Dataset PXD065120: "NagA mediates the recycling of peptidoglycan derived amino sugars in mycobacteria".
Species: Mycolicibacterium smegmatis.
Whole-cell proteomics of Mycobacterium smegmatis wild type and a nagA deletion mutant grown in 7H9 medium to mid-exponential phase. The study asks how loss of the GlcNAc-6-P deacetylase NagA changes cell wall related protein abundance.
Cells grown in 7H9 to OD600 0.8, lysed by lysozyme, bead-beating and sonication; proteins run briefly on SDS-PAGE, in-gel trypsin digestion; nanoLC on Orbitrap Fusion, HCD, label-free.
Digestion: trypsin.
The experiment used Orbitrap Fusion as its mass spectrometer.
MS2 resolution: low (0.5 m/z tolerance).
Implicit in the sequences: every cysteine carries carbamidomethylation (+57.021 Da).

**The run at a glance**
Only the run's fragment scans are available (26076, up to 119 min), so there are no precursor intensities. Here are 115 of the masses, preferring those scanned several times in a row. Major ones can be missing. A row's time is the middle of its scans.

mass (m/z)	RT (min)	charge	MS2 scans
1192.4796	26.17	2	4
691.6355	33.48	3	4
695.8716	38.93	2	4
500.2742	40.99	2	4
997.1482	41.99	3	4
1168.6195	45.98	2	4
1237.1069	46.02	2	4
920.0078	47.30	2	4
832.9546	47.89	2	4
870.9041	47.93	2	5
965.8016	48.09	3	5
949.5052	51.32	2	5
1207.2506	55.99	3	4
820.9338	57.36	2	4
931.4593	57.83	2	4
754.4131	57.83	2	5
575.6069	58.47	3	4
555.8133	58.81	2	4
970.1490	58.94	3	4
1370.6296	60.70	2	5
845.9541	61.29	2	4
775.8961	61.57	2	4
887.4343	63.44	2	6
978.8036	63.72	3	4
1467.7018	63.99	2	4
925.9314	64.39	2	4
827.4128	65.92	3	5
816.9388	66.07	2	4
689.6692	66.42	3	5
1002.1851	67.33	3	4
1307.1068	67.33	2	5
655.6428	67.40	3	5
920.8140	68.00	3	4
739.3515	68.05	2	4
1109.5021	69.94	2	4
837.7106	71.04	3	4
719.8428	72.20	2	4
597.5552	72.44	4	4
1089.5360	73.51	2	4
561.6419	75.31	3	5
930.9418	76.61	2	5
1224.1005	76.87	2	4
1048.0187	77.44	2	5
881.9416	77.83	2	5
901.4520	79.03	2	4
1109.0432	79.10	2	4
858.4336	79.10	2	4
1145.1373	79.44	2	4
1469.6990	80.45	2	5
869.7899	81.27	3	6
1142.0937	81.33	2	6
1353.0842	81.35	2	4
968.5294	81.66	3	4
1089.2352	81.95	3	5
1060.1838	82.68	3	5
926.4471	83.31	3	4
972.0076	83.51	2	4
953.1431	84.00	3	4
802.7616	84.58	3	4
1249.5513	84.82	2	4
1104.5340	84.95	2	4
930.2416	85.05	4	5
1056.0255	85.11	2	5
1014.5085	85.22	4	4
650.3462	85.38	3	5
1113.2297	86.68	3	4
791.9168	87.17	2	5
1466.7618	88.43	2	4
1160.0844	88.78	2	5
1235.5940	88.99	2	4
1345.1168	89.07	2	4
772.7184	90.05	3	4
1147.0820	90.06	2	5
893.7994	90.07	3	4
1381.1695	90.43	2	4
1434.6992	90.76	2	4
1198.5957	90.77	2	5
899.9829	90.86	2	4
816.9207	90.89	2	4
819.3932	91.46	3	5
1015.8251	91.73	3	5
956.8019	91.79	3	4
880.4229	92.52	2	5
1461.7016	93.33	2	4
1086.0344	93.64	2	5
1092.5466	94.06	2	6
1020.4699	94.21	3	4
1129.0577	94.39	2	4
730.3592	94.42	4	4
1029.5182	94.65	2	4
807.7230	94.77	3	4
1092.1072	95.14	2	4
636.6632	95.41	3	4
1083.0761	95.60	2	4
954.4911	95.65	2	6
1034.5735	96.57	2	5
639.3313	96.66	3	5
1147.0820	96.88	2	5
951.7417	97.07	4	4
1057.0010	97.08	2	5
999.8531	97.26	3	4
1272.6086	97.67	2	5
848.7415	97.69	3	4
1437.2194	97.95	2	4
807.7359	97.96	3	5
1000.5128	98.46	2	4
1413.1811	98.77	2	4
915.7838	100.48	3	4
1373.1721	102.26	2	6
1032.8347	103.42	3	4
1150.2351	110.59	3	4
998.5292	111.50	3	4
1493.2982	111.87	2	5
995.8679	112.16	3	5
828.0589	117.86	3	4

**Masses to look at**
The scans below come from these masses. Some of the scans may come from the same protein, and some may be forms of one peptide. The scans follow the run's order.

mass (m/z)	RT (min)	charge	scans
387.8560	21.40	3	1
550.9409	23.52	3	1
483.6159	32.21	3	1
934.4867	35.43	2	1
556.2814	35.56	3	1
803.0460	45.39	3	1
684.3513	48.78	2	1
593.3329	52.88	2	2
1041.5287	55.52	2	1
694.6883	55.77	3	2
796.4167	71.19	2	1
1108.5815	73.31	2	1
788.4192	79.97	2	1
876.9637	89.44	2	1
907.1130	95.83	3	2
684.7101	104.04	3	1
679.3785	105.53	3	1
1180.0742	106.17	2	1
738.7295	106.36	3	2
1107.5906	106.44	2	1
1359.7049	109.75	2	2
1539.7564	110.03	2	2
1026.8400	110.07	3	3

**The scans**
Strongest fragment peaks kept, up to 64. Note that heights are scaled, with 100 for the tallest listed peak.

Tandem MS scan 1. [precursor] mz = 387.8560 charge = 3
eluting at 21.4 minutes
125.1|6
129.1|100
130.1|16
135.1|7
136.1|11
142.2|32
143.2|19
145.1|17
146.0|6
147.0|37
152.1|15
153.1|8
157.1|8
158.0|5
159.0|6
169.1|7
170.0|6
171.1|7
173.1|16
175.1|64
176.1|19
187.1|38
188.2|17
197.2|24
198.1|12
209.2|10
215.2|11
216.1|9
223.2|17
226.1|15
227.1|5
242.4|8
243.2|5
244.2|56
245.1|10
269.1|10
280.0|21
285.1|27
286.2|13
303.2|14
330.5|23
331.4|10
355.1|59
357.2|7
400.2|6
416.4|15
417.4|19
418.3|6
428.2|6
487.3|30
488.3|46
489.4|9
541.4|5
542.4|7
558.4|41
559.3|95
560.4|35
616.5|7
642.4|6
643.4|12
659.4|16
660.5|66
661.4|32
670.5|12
Annotation: 147.0 [y1 +K], 355.1 [y3 +AH], 129.1 [b2 or y1-H2O], 136.1 [imm(Y)]
First choice: GASYAVEEAHK, 0.90
From: 5,10-methylenetetrahydrofolate reductase (MSMEG_6596, A0R6M0)

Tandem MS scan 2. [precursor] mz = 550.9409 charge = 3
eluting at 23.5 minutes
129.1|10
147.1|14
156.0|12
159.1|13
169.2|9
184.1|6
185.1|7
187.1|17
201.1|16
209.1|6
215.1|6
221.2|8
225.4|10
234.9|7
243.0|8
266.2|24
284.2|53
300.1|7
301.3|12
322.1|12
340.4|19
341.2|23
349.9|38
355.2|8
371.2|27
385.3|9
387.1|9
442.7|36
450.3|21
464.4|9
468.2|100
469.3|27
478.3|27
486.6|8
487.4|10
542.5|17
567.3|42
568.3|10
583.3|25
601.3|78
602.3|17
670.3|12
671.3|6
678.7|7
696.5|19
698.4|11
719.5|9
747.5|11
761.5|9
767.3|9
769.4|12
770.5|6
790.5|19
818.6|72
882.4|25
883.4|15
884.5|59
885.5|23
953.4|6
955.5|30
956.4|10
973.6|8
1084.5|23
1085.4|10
Annotation: 147.1 [y1 +K], 284.2 [y2 +H], 468.2 [y4 +PS], 567.3 [y5 +V], 696.5 [y6 +E], 767.3 [y7 +A], 882.4 [y8 +D], 953.4 [y9 +A], 215.1 [b2 +TL], 601.3 [b5 +RDD], 301.3 [b5++], 698.4 [b6 +P], 349.9 [b6++], 769.4 [b7 +A], 385.3 [b7++], 884.5 [b8 +D], 442.7 [b8++], 955.5 [b9 +A], 478.3 [b9++], 1084.5 [b10 +E], 129.1 [y1-H2O], 266.2 [y2-H2O], 450.3 [y4-H2O], 187.1 [a2], 371.2 [y3 or b3], 469.3 [y4 isotope], 568.3 [y5 isotope], 602.3 [b5 isotope], 770.5 [b7 isotope], 883.4 [y8 isotope], 885.5 [b8 isotope], 956.4 [b9 isotope], 1085.4 [b10 isotope]
First choice: TLRDDPADAEVPSHK, 0.99
From: Proline--tRNA ligase (proS, A0QVM0)

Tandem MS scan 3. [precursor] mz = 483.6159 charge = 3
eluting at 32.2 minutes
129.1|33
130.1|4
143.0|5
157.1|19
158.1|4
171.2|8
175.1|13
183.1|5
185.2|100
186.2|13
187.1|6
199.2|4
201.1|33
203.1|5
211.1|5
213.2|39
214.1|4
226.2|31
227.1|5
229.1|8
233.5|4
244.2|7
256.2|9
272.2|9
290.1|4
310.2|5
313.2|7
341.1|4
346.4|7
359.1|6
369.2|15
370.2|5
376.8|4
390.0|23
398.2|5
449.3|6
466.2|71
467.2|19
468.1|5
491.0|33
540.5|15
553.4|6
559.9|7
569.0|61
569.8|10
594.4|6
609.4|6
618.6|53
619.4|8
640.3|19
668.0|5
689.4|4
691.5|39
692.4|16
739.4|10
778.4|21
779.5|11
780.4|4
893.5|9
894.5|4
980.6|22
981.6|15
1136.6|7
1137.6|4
Annotation: 175.1 [y1 +R], 272.2 [y2 +P], 466.2 [y4 +PP], 594.4 [y5 +K], 691.5 [y6 +P], 346.4 [y6++], 778.4 [y7 +S], 390.0 [y7++], 893.5 [y8 +D], 980.6 [y9 +S], 491.0 [y9++], 1136.6 [y11 +GV], 569.0 [y11++], 618.6 [y12++ +V], 668.0 [y13++ +V], 213.2 [b2 +LV], 157.1 [y1-H2O], 449.3 [y4-NH3], 559.9 [y11-H2O++], 609.4 [y12-H2O++], 739.4 [b8-H2O], 185.2 [a2], 369.2 [y3 or b4], 540.5 [y10++ or b11++], 467.2 [y4 isotope], 692.4 [y6 isotope], 779.5 [y7 isotope], 894.5 [y8 isotope], 981.6 [y9 isotope], 1137.6 [y11 isotope]
First choice: LVVGVSDSPKPPPR as its M+1 isotope, 0.90 or LVGQALRGEVPGPR, 0.05
From: 6-phosphogluconolactonase (pgl, A0QWX6)

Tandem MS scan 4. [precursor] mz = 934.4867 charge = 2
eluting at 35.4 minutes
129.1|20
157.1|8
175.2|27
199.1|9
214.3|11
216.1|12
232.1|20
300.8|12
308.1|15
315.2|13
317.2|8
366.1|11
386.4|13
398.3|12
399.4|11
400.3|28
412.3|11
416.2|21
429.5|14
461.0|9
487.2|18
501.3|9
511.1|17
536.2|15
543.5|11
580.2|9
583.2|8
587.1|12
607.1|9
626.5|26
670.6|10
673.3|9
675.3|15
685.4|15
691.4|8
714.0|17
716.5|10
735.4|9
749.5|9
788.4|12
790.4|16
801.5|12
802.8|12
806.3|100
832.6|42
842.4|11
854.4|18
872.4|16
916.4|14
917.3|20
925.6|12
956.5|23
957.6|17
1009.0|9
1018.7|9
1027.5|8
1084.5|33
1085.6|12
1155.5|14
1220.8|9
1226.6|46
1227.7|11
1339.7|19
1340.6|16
Annotation: 400.3 [y4], 487.2 [y5 +S], 842.4 [y8 +RQA], 716.5 [y13++], 308.1 [b3 +LGH], 536.2 [b5 +EV], 129.1 [y1-H2O], 925.6 [parent-H2O++]
First choice: LGHEVLFDDRQASPGVK, 0.90 or VTNTLIAAGAGVDTHYHK, 0.05
From: Proline--tRNA ligase (proS, A0QVM0)

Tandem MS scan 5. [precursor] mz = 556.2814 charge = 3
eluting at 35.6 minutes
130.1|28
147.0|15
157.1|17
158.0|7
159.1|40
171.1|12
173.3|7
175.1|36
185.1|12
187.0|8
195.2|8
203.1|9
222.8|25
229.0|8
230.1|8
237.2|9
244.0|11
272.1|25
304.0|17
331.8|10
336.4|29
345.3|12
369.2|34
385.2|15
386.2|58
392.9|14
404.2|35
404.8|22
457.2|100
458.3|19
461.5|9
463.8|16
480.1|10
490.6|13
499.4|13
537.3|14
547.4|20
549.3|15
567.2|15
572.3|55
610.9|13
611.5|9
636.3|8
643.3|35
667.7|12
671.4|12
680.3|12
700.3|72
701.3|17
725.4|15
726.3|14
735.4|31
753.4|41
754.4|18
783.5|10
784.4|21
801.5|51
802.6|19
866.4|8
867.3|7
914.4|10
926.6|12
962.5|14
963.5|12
Annotation: 175.1 [y1 +R], 386.2 [y3 +PN], 457.2 [y4 +A], 229.0 [y4++], 572.3 [y5 +D], 643.3 [y6 +A], 700.3 [y7 +G], 801.5 [y8 +T], 914.4 [y9 +I], 490.6 [y14+++], 753.4 [b7], 866.4 [b8 +I], 272.1 [y2-NH3], 369.2 [y3-NH3], 549.3 [b6-H2O], 171.1 [a2], 725.4 [a7], 784.4 [y15++ or y8-NH3], 159.1 [imm(W)], 458.3 [y4 isotope], 701.3 [y7 isotope], 754.4 [b7 isotope], 802.6 [y8 isotope]
First choice: VVHGSSWITGADAPNR, 0.99
From: Proline--tRNA ligase (proS, A0QVM0)

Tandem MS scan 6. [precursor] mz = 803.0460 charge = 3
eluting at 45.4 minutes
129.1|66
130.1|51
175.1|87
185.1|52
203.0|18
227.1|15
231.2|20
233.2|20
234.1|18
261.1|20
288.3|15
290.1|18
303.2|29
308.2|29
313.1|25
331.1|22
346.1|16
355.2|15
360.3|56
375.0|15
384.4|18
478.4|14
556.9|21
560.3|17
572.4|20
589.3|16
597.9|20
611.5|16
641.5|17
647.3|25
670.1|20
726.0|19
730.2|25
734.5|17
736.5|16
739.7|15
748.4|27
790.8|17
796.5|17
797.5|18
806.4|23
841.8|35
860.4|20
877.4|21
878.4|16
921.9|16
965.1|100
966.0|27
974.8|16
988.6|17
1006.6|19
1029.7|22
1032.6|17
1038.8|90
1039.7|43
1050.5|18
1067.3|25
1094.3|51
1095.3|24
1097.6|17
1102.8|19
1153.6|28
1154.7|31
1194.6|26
Annotation: none
First choice: not identified

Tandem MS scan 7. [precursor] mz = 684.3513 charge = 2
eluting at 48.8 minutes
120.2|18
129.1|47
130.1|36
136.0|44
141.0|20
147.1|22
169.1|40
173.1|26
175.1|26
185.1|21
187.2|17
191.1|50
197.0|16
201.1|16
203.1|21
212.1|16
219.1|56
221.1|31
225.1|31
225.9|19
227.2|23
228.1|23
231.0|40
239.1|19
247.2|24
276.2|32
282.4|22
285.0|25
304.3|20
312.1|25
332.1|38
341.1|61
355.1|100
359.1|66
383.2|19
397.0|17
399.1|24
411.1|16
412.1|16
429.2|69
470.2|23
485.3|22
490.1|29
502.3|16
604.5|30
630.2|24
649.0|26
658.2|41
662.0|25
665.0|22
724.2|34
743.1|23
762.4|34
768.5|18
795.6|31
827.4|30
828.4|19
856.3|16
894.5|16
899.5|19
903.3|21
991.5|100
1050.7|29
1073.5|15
Annotation: 147.1 [y1 +K], 490.1 [y4 +QNT], 724.2 [y6 +SF], 795.6 [y7 +A], 894.5 [y8 +V], 991.5 [y9 +P], 649.0 [y12++ +FGT], 219.1 [b2 +AF], 276.2 [b3 +G], 129.1 [y1-H2O], 201.1 [b2-H2O], 359.1 [b4-H2O], 191.1 [a2], 120.2 [imm(F)]
First choice: AFGTPVASFQNTK, 0.99
From: Acyl-[acyl-carrier-protein] dehydrogenase MbtN (MSMEG_4832, A0R1Q0)

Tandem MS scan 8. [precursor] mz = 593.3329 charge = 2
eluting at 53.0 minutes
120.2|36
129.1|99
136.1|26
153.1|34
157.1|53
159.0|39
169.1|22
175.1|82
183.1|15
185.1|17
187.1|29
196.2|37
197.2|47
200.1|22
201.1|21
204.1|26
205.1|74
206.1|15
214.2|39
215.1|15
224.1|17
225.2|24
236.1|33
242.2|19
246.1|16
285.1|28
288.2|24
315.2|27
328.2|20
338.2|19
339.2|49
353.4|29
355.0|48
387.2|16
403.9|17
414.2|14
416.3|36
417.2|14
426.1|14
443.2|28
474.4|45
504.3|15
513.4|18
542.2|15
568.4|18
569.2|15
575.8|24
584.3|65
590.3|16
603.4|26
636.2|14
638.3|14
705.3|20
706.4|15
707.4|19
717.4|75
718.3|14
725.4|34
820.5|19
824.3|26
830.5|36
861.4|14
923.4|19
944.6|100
Annotation: 175.1 [y1 +R], 288.2 [y2 +L], 387.2 [y3 +V], 474.4 [y4 +S], 603.4 [y5 +E], 717.4 [y6 +N], 830.5 [y7 +L], 944.6 [y8 +N], 242.2 [b2 +QL], 157.1 [y1-H2O], 224.1 [b2-H2O], 225.2 [b2-NH3], 338.2 [b3-H2O], 339.2 [b3-NH3], 214.2 [a2], 328.2 [a3], 584.3 [parent-H2O++], 718.3 [y6 isotope]
First choice: QLNLNESVLR, 0.99
From: Small ribosomal subunit protein bS6 (rpsF, A0R7F9)

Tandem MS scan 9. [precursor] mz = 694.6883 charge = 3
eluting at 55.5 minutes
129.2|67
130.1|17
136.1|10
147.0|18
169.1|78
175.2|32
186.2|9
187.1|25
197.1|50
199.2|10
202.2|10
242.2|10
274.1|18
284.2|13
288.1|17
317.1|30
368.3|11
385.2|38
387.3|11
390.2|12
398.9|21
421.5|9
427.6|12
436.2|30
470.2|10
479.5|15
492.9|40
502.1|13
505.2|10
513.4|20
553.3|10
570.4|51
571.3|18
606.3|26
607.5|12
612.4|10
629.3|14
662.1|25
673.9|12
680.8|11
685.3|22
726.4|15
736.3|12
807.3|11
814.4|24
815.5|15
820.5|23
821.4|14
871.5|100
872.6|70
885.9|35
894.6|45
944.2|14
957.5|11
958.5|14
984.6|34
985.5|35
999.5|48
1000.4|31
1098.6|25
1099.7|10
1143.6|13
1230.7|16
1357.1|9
Annotation: 175.2 [y1 +R], 288.1 [y2 +L], 385.2 [y3 +P], 513.4 [y4 +K], 570.4 [y5 +G], 685.3 [y6 +D], 814.4 [y7 +E], 871.5 [y8 +G], 436.2 [y8++], 984.6 [y9 +L], 492.9 [y9++], 502.1 [y14+++], 197.1 [b3++ +KYT], 726.4 [b6 +DAF], 999.5 [b9 +SAD], 1098.6 [b10 +V], 606.3 [b11++ +L], 368.3 [y3-NH3], 136.1 [imm(Y)], 571.3 [y5 isotope], 815.5 [y7 isotope], 872.6 [y8 isotope], 1000.4 [b9 isotope], 1099.7 [b10 isotope]
First choice: KYTDAFSADVLGEDGKPLR, 0.99
From: Proline--tRNA ligase (proS, A0QVM0)

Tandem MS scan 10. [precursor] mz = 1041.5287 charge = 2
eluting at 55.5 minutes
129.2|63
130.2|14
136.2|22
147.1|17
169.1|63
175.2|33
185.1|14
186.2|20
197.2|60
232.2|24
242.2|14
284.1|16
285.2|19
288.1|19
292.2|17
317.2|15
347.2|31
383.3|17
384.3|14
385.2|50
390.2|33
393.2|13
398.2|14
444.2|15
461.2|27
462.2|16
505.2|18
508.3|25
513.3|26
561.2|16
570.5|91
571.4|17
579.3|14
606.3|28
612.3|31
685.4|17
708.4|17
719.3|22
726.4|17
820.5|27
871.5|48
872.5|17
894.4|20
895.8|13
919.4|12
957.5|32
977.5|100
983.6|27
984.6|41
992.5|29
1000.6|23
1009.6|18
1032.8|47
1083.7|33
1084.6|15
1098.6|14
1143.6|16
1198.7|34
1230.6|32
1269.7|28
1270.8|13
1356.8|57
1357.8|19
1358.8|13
The same neutral mass as scan 9, at another charge and at about the same time. The peaks in common include that scan's y1, y2, y3, y4, y5, y6, y8 and y9.
Annotation: 175.2 [y1 +R], 288.1 [y2 +L], 385.2 [y3 +P], 513.3 [y4 +K], 570.5 [y5 +G], 685.4 [y6 +D], 871.5 [y8 +GE], 984.6 [y9 +L], 1083.7 [y10 +V], 1198.7 [y11 +D], 1269.7 [y12 +A], 1356.8 [y13 +S], 977.5 [y18++], 292.2 [b2 +KY], 393.2 [b3 +T], 508.3 [b4 +D], 579.3 [b5 +A], 726.4 [b6 +F], 1098.6 [b10], 606.3 [b11++ +L], 708.4 [b6-H2O], 1032.8 [parent-H2O++], 136.2 [imm(Y)], 571.4 [y5 isotope], 872.5 [y8 isotope], 1084.6 [y10 isotope], 1270.8 [y12 isotope], 1357.8 [y13 isotope]
First choice: KYTDAFSADVLGEDGKPLR, 0.99
From: Proline--tRNA ligase (proS, A0QVM0)

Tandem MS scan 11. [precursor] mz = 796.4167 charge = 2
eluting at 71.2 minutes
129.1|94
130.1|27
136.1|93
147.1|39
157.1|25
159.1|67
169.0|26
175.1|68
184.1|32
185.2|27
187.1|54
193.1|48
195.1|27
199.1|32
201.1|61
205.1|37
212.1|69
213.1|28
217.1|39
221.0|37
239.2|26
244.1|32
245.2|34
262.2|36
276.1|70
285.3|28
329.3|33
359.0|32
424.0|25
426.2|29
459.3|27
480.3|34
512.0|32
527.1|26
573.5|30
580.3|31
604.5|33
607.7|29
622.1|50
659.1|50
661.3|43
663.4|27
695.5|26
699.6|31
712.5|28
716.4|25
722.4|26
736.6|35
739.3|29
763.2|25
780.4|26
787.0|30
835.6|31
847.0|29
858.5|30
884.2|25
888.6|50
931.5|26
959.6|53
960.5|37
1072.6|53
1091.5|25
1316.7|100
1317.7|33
Annotation: 175.1 [y1 +R], 604.5 [y6], 661.3 [y7 +G], 888.6 [y9 +NI], 959.6 [y10 +A], 480.3 [y10++], 1072.6 [y11 +L], 1316.7 [y13 +PF], 659.1 [y13++], 205.1 [b2 +M(ox)G], 276.1 [b3 +A], 931.5 [b9], 157.1 [y1-H2O], 187.1 [b2-H2O], 960.5 [y10 isotope], 1317.7 [y13 isotope]
First choice: M(ox)GAPFLANIGTASAVR, 0.99
From: Tripeptidyl-peptidase B Serine peptidase MEROPS family S33 (MSMEI_4194, I7GBS9)

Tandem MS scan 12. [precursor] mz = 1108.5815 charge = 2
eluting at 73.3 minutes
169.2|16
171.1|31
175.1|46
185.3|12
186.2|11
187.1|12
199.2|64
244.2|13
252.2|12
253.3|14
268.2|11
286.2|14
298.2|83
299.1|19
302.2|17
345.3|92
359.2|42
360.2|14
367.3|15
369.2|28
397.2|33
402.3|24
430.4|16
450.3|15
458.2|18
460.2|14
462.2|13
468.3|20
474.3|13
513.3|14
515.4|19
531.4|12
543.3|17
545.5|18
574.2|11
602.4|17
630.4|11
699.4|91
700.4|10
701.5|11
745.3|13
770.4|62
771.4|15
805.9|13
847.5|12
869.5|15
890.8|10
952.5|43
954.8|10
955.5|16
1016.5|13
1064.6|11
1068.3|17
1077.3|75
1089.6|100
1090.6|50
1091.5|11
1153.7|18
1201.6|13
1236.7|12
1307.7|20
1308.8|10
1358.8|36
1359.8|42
Annotation: 175.1 [y1 +R], 359.2 [y3 +LA], 474.3 [y4 +D], 630.4 [y6 +GV], 701.5 [y7 +A], 1089.6 [y10 +PYQ], 1358.8 [y13 +PAT], 199.2 [b2 +VV], 298.2 [b3 +V], 397.2 [b4 +V], 955.5 [b10], 171.1 [a2], 360.2 [y3 isotope], 1090.6 [y10 isotope]
First choice: VVVVSTTGDPATPYQAGVDLAR, 0.99
From: Tripeptidyl-peptidase B Serine peptidase MEROPS family S33 (MSMEI_4194, I7GBS9)

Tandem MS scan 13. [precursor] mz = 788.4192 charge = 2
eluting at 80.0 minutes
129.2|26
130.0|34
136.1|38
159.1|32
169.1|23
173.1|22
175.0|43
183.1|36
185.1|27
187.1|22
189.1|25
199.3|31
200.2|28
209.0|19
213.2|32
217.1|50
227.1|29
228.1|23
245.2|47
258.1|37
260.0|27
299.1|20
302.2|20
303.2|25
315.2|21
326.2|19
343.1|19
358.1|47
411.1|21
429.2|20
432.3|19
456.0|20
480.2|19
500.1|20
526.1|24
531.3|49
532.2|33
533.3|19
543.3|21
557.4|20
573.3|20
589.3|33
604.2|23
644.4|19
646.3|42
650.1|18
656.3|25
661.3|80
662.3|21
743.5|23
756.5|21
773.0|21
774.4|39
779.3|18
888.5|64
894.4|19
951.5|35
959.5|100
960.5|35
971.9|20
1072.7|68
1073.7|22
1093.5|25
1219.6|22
Compared with scan 11, this peptide measures about 15.99 Da lighter. The peaks in common include that scan's y1, y6, y7, y9, y10, y10++ and y11. Moved by the same mass: that scan's b2 to 189.1, b3 to 260.0.
Annotation: 175.0 [y1 +R], 432.3 [y4 +SAV], 604.2 [y6 +TA], 661.3 [y7 +G], 774.4 [y8 +I], 888.5 [y9 +N], 959.5 [y10 +A], 480.2 [y10++], 1072.7 [y11 +L], 1219.6 [y12 +F], 189.1 [b2 +MG], 260.0 [b3 +A], 644.4 [y7-NH3], 756.5 [y8-H2O], 589.3 [a6], 779.3 [parent-H2O++], 662.3 [y7 isotope], 960.5 [y10 isotope]
First choice: MGAPFLANIGTASAVR, 0.99
From: Tripeptidyl-peptidase B Serine peptidase MEROPS family S33 (MSMEI_4194, I7GBS9)

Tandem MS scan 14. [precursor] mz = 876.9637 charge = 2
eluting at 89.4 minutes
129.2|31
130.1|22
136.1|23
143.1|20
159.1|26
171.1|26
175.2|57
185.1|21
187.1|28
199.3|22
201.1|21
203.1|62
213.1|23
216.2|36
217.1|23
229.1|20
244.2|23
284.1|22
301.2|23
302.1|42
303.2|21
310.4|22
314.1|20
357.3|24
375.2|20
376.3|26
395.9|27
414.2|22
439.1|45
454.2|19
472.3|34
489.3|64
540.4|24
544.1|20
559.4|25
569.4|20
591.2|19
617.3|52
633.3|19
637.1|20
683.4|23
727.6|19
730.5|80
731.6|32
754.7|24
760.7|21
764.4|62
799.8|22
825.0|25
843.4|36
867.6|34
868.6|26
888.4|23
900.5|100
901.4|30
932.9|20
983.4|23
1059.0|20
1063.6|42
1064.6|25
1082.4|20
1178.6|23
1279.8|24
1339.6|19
Annotation: 375.2 [y3 +IDK], 472.3 [y4 +P], 867.6 [y8], 203.1 [b2 +AM], 302.1 [b3 +V], 983.4 [b10], 129.2 [y1-H2O], 244.2 [y2-H2O], 357.3 [y3-H2O], 185.1 [b2-H2O], 284.1 [b3-H2O], 175.2 [a2], 559.4 [a6], 569.4 [b6-H2O or y5-NH3]
First choice: AMVLDGAIDPALNPIDK, 0.90
From: Tripeptidyl-peptidase B Serine peptidase MEROPS family S33 (MSMEI_4194, I7GBS9)

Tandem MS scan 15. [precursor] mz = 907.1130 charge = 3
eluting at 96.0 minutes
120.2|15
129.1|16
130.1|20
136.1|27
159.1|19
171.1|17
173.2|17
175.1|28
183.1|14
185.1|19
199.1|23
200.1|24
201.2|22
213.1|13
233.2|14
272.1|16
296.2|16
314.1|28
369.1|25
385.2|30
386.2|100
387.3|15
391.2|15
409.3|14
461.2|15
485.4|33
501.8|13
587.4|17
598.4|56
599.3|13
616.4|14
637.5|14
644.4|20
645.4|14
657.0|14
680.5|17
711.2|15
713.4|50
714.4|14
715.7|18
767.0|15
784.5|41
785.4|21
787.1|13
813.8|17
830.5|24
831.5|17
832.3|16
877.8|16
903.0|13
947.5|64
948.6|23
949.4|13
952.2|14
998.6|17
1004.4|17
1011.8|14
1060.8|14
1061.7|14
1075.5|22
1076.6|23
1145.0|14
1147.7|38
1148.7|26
Annotation: 175.1 [y1 +R], 386.2 [y3 +PN], 485.4 [y4 +V], 598.4 [y5 +L], 713.4 [y6 +D], 784.5 [y7 +A], 947.5 [y8 +Y], 1060.8 [y9 +I], 1147.7 [y10 +S], 233.2 [b2 +TM], 1004.4 [b10], 1075.5 [b11 +A], 637.5 [b13++ +PT], 787.1 [b16++ +DAL], 1061.7 [b21++], 830.5 [b17++ or b8-H2O], 136.1 [imm(Y)], 387.3 [y3 isotope], 599.3 [y5 isotope], 714.4 [y6 isotope], 785.4 [y7 isotope], 948.6 [y8 isotope], 1148.7 [y10 isotope]
First choice: TMKDGEGEGVAPTDALSIYADLVPNR, 0.99
From: 5,10-methylenetetrahydrofolate reductase (MSMEG_6596, A0R6M0)

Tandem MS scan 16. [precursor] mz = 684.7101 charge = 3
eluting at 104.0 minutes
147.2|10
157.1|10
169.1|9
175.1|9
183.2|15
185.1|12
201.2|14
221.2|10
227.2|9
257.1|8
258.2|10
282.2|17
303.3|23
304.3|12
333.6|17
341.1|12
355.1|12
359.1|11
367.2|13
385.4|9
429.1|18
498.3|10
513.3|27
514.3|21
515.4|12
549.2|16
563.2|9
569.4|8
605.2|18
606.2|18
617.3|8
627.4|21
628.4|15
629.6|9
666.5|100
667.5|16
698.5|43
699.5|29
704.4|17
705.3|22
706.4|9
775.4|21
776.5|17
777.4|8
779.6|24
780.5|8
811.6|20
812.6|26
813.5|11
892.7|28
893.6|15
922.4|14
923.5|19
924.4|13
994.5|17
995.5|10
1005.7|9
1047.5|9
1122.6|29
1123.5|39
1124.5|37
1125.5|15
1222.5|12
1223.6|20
Annotation: 175.1 [y1 +R], 385.4 [y3 +LP], 498.3 [y4 +L], 569.4 [y5 +A], 666.5 [y6 +P], 779.6 [y7 +L], 892.7 [y8 +L], 1005.7 [y9 +I], 549.2 [b5], 1047.5 [b10], 157.1 [y1-H2O], 367.2 [y3-H2O], 780.5 [y7 isotope], 893.6 [y8 isotope]
First choice: SEM(ox)NAIGAQEILLPALLPR, 0.99
From: Proline--tRNA ligase (proS, A0QVM0)

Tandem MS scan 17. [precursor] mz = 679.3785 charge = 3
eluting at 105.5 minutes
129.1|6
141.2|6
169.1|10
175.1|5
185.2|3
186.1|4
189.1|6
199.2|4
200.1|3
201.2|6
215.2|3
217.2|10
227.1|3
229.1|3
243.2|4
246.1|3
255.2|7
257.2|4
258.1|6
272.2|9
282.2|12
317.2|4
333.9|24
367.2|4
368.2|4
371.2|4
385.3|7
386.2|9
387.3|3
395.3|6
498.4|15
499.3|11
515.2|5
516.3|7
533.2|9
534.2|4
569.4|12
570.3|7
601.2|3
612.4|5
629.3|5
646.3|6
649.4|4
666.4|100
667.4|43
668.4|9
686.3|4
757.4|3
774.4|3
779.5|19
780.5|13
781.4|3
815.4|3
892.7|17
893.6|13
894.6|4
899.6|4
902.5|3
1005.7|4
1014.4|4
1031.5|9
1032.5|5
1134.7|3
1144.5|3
Against scan 16, the neutral mass is about 15.99 Da lighter. Shared peaks include scan 16's y1, y3, y4, y5, y6, y7, y8 and y9. Moved by the same mass: scan 16's b5 to 533.2, b10 to 1031.5.
Annotation: 175.1 [y1 +R], 272.2 [y2 +P], 385.3 [y3 +L], 498.4 [y4 +L], 569.4 [y5 +A], 666.4 [y6 +P], 333.9 [y6++], 779.5 [y7 +L], 892.7 [y8 +L], 1005.7 [y9 +I], 1134.7 [y10 +E], 217.2 [b2 +SE], 533.2 [b5 +MNA], 646.3 [b6 +I], 774.4 [b8 +GA], 902.5 [b9 +Q], 1031.5 [b10 +E], 1144.5 [b11 +I], 255.2 [y2-NH3], 367.2 [y3-H2O], 649.4 [y6-NH3], 515.2 [b5-H2O], 686.3 [b7-NH3], 757.4 [b8-NH3], 1014.4 [b10-NH3], 189.1 [a2], 534.2 [b5 isotope], 1032.5 [b10 isotope]
First choice: SEMNAIGAQEILLPALLPR, 0.99
From: Proline--tRNA ligase (proS, A0QVM0)

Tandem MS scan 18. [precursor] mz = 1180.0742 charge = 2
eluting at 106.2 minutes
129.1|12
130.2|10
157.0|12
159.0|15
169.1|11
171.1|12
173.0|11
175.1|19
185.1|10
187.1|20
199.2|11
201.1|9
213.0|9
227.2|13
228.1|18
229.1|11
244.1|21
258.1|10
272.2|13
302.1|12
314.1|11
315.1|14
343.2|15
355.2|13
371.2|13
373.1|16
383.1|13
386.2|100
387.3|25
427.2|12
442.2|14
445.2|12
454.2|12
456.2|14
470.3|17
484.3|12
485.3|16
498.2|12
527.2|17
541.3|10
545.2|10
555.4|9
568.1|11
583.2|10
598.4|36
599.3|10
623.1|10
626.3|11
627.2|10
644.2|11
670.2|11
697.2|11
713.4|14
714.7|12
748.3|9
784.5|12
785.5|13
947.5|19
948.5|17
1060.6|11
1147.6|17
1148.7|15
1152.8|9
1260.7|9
Against scan 15, this peptide measures about 360.18 Da lighter. Recurring here: scan 15's y3, y4, y5, y6, y7, y8, y9 and y10. Moved by the same mass: that scan's b10 to 644.2 (b7 here).
Annotation: 175.1 [y1 +R], 386.2 [y3 +PN], 485.3 [y4 +V], 598.4 [y5 +L], 713.4 [y6 +D], 784.5 [y7 +A], 947.5 [y8 +Y], 1060.6 [y9 +I], 1147.6 [y10 +S], 1260.7 [y11 +L], 173.0 [b2 +DG], 302.1 [b3 +E], 545.2 [b6 +GEG], 644.2 [b7 +V], 157.0 [y1-H2O], 272.2 [y2-NH3], 527.2 [b6-H2O], 626.3 [b7-H2O], 387.3 [y3 isotope], 599.3 [y5 isotope], 1148.7 [y10 isotope]
First choice: DGEGEGVAPTDALSIYADLVPNR, 0.99
From: 5,10-methylenetetrahydrofolate reductase (MSMEG_6596, A0R6M0)

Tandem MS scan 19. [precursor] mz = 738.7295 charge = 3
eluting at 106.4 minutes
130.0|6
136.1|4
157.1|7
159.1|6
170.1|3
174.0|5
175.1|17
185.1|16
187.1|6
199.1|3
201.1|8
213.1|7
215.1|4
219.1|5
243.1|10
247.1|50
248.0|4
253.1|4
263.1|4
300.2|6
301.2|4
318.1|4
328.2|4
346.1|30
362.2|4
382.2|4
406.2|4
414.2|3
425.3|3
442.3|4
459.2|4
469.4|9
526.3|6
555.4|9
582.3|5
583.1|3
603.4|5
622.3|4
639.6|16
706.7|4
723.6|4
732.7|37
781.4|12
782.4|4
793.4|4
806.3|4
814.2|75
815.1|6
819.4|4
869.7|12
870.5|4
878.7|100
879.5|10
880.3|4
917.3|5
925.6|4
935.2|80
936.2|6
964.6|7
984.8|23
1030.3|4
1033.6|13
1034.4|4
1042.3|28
Annotation: 175.1 [y1 +R], 442.3 [y4 +PGL], 555.4 [y5 +L], 781.4 [y7 +PE], 582.3 [y10++ +IIR], 814.2 [y13++ +YWN], 878.7 [y14++ +E], 935.2 [y15++ +L], 984.8 [y16++ +V], 1042.3 [y17++ +D], 247.1 [b2 +MD], 346.1 [b3 +V], 459.2 [b4 +L], 157.1 [y1-H2O], 425.3 [y4-NH3], 869.7 [y14-H2O++], 219.1 [a2], 318.1 [a3], 469.4 [y8++ or b7++], 639.6 [y11++ or b10++], 136.1 [imm(Y)], 159.1 [imm(W)], 782.4 [y7 isotope]
First choice: MDVLEYWNIIRPELPGLR, 0.99
From: 5,10-methylenetetrahydrofolate reductase (MSMEG_6596, A0R6M0)

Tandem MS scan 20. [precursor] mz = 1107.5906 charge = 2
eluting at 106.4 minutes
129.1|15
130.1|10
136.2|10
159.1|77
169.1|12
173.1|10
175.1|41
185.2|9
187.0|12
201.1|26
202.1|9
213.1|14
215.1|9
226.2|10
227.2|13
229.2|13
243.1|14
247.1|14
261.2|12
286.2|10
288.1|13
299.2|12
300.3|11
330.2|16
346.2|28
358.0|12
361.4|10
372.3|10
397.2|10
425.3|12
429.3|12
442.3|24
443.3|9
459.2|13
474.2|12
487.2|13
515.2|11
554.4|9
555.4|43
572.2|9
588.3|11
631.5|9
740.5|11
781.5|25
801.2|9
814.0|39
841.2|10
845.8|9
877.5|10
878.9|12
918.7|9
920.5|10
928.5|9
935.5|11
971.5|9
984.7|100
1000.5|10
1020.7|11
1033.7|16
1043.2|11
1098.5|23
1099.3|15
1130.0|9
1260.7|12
Same neutral mass as scan 19, at another charge and at about the same time. Recurring here: scan 19's b3, b4, y1, y4, y5, y7, y13++ and y16++.
Annotation: 175.1 [y1 +R], 288.1 [y2 +L], 442.3 [y4 +PG], 555.4 [y5 +L], 781.5 [y7 +PE], 814.0 [y13++], 984.7 [y16++ +VLE], 247.1 [b2 +MD], 346.2 [b3 +V], 459.2 [b4 +L], 588.3 [b5 +E], 1020.7 [b17++], 920.5 [y8-NH3], 1098.5 [parent-H2O++], 136.2 [imm(Y)], 159.1 [imm(W)], 443.3 [y4 isotope]
First choice: MDVLEYWNIIRPELPGLR, 0.99
From: 5,10-methylenetetrahydrofolate reductase (MSMEG_6596, A0R6M0)

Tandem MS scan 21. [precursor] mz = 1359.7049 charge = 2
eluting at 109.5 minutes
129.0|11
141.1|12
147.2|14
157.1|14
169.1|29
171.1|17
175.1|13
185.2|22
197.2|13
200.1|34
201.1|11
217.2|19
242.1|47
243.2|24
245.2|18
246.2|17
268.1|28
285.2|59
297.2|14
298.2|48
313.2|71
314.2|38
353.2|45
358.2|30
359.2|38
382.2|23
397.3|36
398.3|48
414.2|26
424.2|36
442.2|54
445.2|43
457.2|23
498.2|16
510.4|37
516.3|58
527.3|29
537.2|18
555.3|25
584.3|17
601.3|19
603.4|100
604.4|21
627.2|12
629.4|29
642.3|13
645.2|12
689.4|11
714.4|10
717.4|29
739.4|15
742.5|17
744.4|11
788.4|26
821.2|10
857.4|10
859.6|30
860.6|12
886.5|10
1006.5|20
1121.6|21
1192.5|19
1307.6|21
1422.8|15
Annotation: 147.2 [y1 +K], 359.2 [y3 +LV], 603.4 [y5 +PF], 717.4 [y6 +N], 788.4 [y7 +A], 859.6 [y8 +A], 1006.5 [y9 +F], 1121.6 [y10 +D], 1192.5 [y11 +A], 1307.6 [y12 +D], 1422.8 [y13 +D], 171.1 [b2 +LG], 242.1 [b3 +A], 313.2 [b4 +A], 555.3 [b6 +LE], 129.0 [y1-H2O], 537.2 [b6-H2O], 285.2 [a4], 398.3 [a5], 527.3 [a6], 604.4 [y5 isotope]
First choice: LGAALEPAEFALLDDADFAANPFLVK, 0.95
From: Proline--tRNA ligase (proS, A0QVM0)

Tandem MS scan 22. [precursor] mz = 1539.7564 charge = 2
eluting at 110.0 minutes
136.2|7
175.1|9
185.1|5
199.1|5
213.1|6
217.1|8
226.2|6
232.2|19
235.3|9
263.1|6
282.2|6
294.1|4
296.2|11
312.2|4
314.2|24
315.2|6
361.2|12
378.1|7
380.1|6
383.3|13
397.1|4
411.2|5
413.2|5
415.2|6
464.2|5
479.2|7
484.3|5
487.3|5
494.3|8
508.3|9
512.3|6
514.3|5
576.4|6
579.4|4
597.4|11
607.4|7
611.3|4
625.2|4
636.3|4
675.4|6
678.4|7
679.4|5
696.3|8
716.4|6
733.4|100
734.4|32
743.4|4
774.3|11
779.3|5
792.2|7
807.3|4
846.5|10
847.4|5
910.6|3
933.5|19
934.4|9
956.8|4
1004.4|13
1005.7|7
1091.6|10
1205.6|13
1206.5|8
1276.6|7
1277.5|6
Annotation: 175.1 [y1 +R], 232.2 [y2 +G], 361.2 [y3 +E], 508.3 [y4 +F], 636.3 [y5 +Q], 733.4 [y6 +P], 846.5 [y7 +L], 933.5 [y8 +S], 1004.4 [y9 +A], 1091.6 [y10 +S], 1205.6 [y11 +N], 1276.6 [y12 +A], 263.1 [b2 +VY], 378.1 [b3 +D], 479.2 [b4 +T], 576.4 [b5 +P], 716.4 [y6-NH3], 774.3 [b7-H2O], 235.3 [a2], 136.2 [imm(Y)], 734.4 [y6 isotope], 847.4 [y7 isotope], 934.4 [y8 isotope], 1206.5 [y11 isotope], 1277.5 [y12 isotope]
First choice: VYDTPDTPTIATLVEWANSASLPQFEGR, 0.99
From: Proline--tRNA ligase (proS, A0QVM0)

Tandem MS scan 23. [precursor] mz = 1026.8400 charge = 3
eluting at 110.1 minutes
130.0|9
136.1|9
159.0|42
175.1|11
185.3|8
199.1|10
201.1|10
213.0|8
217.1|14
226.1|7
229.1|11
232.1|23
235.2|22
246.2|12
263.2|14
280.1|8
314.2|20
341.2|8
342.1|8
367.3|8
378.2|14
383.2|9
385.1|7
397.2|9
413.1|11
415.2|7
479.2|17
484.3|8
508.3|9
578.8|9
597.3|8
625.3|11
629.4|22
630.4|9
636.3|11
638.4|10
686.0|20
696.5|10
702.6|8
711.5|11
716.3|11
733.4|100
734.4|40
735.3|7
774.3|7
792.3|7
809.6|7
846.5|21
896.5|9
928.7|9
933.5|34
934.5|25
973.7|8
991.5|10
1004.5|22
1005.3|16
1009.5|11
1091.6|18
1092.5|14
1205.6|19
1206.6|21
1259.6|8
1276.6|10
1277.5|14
Same neutral mass as scan 22, in a different charge state and at about the same time. Recurring here: that scan's y5, y6, y7, y8, y9, y10, y11 and y12.
Annotation: 175.1 [y1 +R], 232.1 [y2 +G], 508.3 [y4 +FE], 636.3 [y5 +Q], 733.4 [y6 +P], 367.3 [y6++], 846.5 [y7 +L], 933.5 [y8 +S], 1004.5 [y9 +A], 1091.6 [y10 +S], 1205.6 [y11 +N], 1276.6 [y12 +A], 263.2 [b2 +VY], 378.2 [b3 +D], 479.2 [b4 +T], 792.3 [b7 +PDT], 1259.6 [y12-NH3], 774.3 [b7-H2O], 928.7 [b17-H2O++], 235.2 [a2], 136.1 [imm(Y)], 159.0 [imm(W)], 734.4 [y6 isotope], 934.5 [y8 isotope], 1005.3 [y9 isotope], 1092.5 [y10 isotope]
First choice: VYDTPDTPTIATLVEWANSASLPQFEGR, 0.99
From: Proline--tRNA ligase (proS, A0QVM0)

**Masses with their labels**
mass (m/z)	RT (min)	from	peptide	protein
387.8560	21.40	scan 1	GASYAVEEAHK	5,10-methylenetetrahydrofolate reductase (A0R6M0)
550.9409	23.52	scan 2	TLRDDPADAEVPSHK	proS
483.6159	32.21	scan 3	LVVGVSDSPKPPPR as its M+1 isotope	pgl
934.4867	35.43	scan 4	LGHEVLFDDRQASPGVK	proS
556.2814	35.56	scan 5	VVHGSSWITGADAPNR	proS
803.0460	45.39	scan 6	no label	-
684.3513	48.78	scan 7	AFGTPVASFQNTK	Acyl-[acyl-carrier-protein] dehydrogenase MbtN (A0R1Q0)
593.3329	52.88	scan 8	QLNLNESVLR	rpsF
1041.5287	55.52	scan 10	KYTDAFSADVLGEDGKPLR	proS
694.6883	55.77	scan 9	KYTDAFSADVLGEDGKPLR	proS
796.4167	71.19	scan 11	M(ox)GAPFLANIGTASAVR	Tripeptidyl-peptidase B Serine peptidase MEROPS family S33 (I7GBS9)
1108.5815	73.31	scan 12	VVVVSTTGDPATPYQAGVDLAR	Tripeptidyl-peptidase B Serine peptidase MEROPS family S33 (I7GBS9)
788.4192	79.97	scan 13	MGAPFLANIGTASAVR	Tripeptidyl-peptidase B Serine peptidase MEROPS family S33 (I7GBS9)
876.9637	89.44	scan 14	AMVLDGAIDPALNPIDK	Tripeptidyl-peptidase B Serine peptidase MEROPS family S33 (I7GBS9)
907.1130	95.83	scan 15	TMKDGEGEGVAPTDALSIYADLVPNR	5,10-methylenetetrahydrofolate reductase (A0R6M0)
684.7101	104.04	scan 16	SEM(ox)NAIGAQEILLPALLPR	proS
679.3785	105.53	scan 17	SEMNAIGAQEILLPALLPR	proS
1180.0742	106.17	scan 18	DGEGEGVAPTDALSIYADLVPNR	5,10-methylenetetrahydrofolate reductase (A0R6M0)
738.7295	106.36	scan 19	MDVLEYWNIIRPELPGLR	5,10-methylenetetrahydrofolate reductase (A0R6M0)
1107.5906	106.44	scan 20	MDVLEYWNIIRPELPGLR	5,10-methylenetetrahydrofolate reductase (A0R6M0)
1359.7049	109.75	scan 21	LGAALEPAEFALLDDADFAANPFLVK	proS
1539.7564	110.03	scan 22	VYDTPDTPTIATLVEWANSASLPQFEGR	proS
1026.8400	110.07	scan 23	VYDTPDTPTIATLVEWANSASLPQFEGR	proS

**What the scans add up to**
- Scans 1, 15, 18, 19 and 20: 4 peptides of 5,10-methylenetetrahydrofolate reductase (MSMEG_6596, A0R6M0). These scans cover residues 23-33, 70-87 and 125-150 of its 302 residues.
- Scans 2, 4, 5, 9, 10, 16, 17, 21, 22 and 23: 7 peptides of Proline--tRNA ligase (proS, A0QVM0). These scans cover residues 12-26, 61-79, 256-283, 323-348, 369-384, 436-454 and 517-533 of its 585 residues.
- Scans 11, 12, 13 and 14: 3 peptides of Tripeptidyl-peptidase B Serine peptidase MEROPS family S33 (MSMEI_4194, I7GBS9). These scans cover residues 195-210, 249-265 and 451-472 of its 516 residues.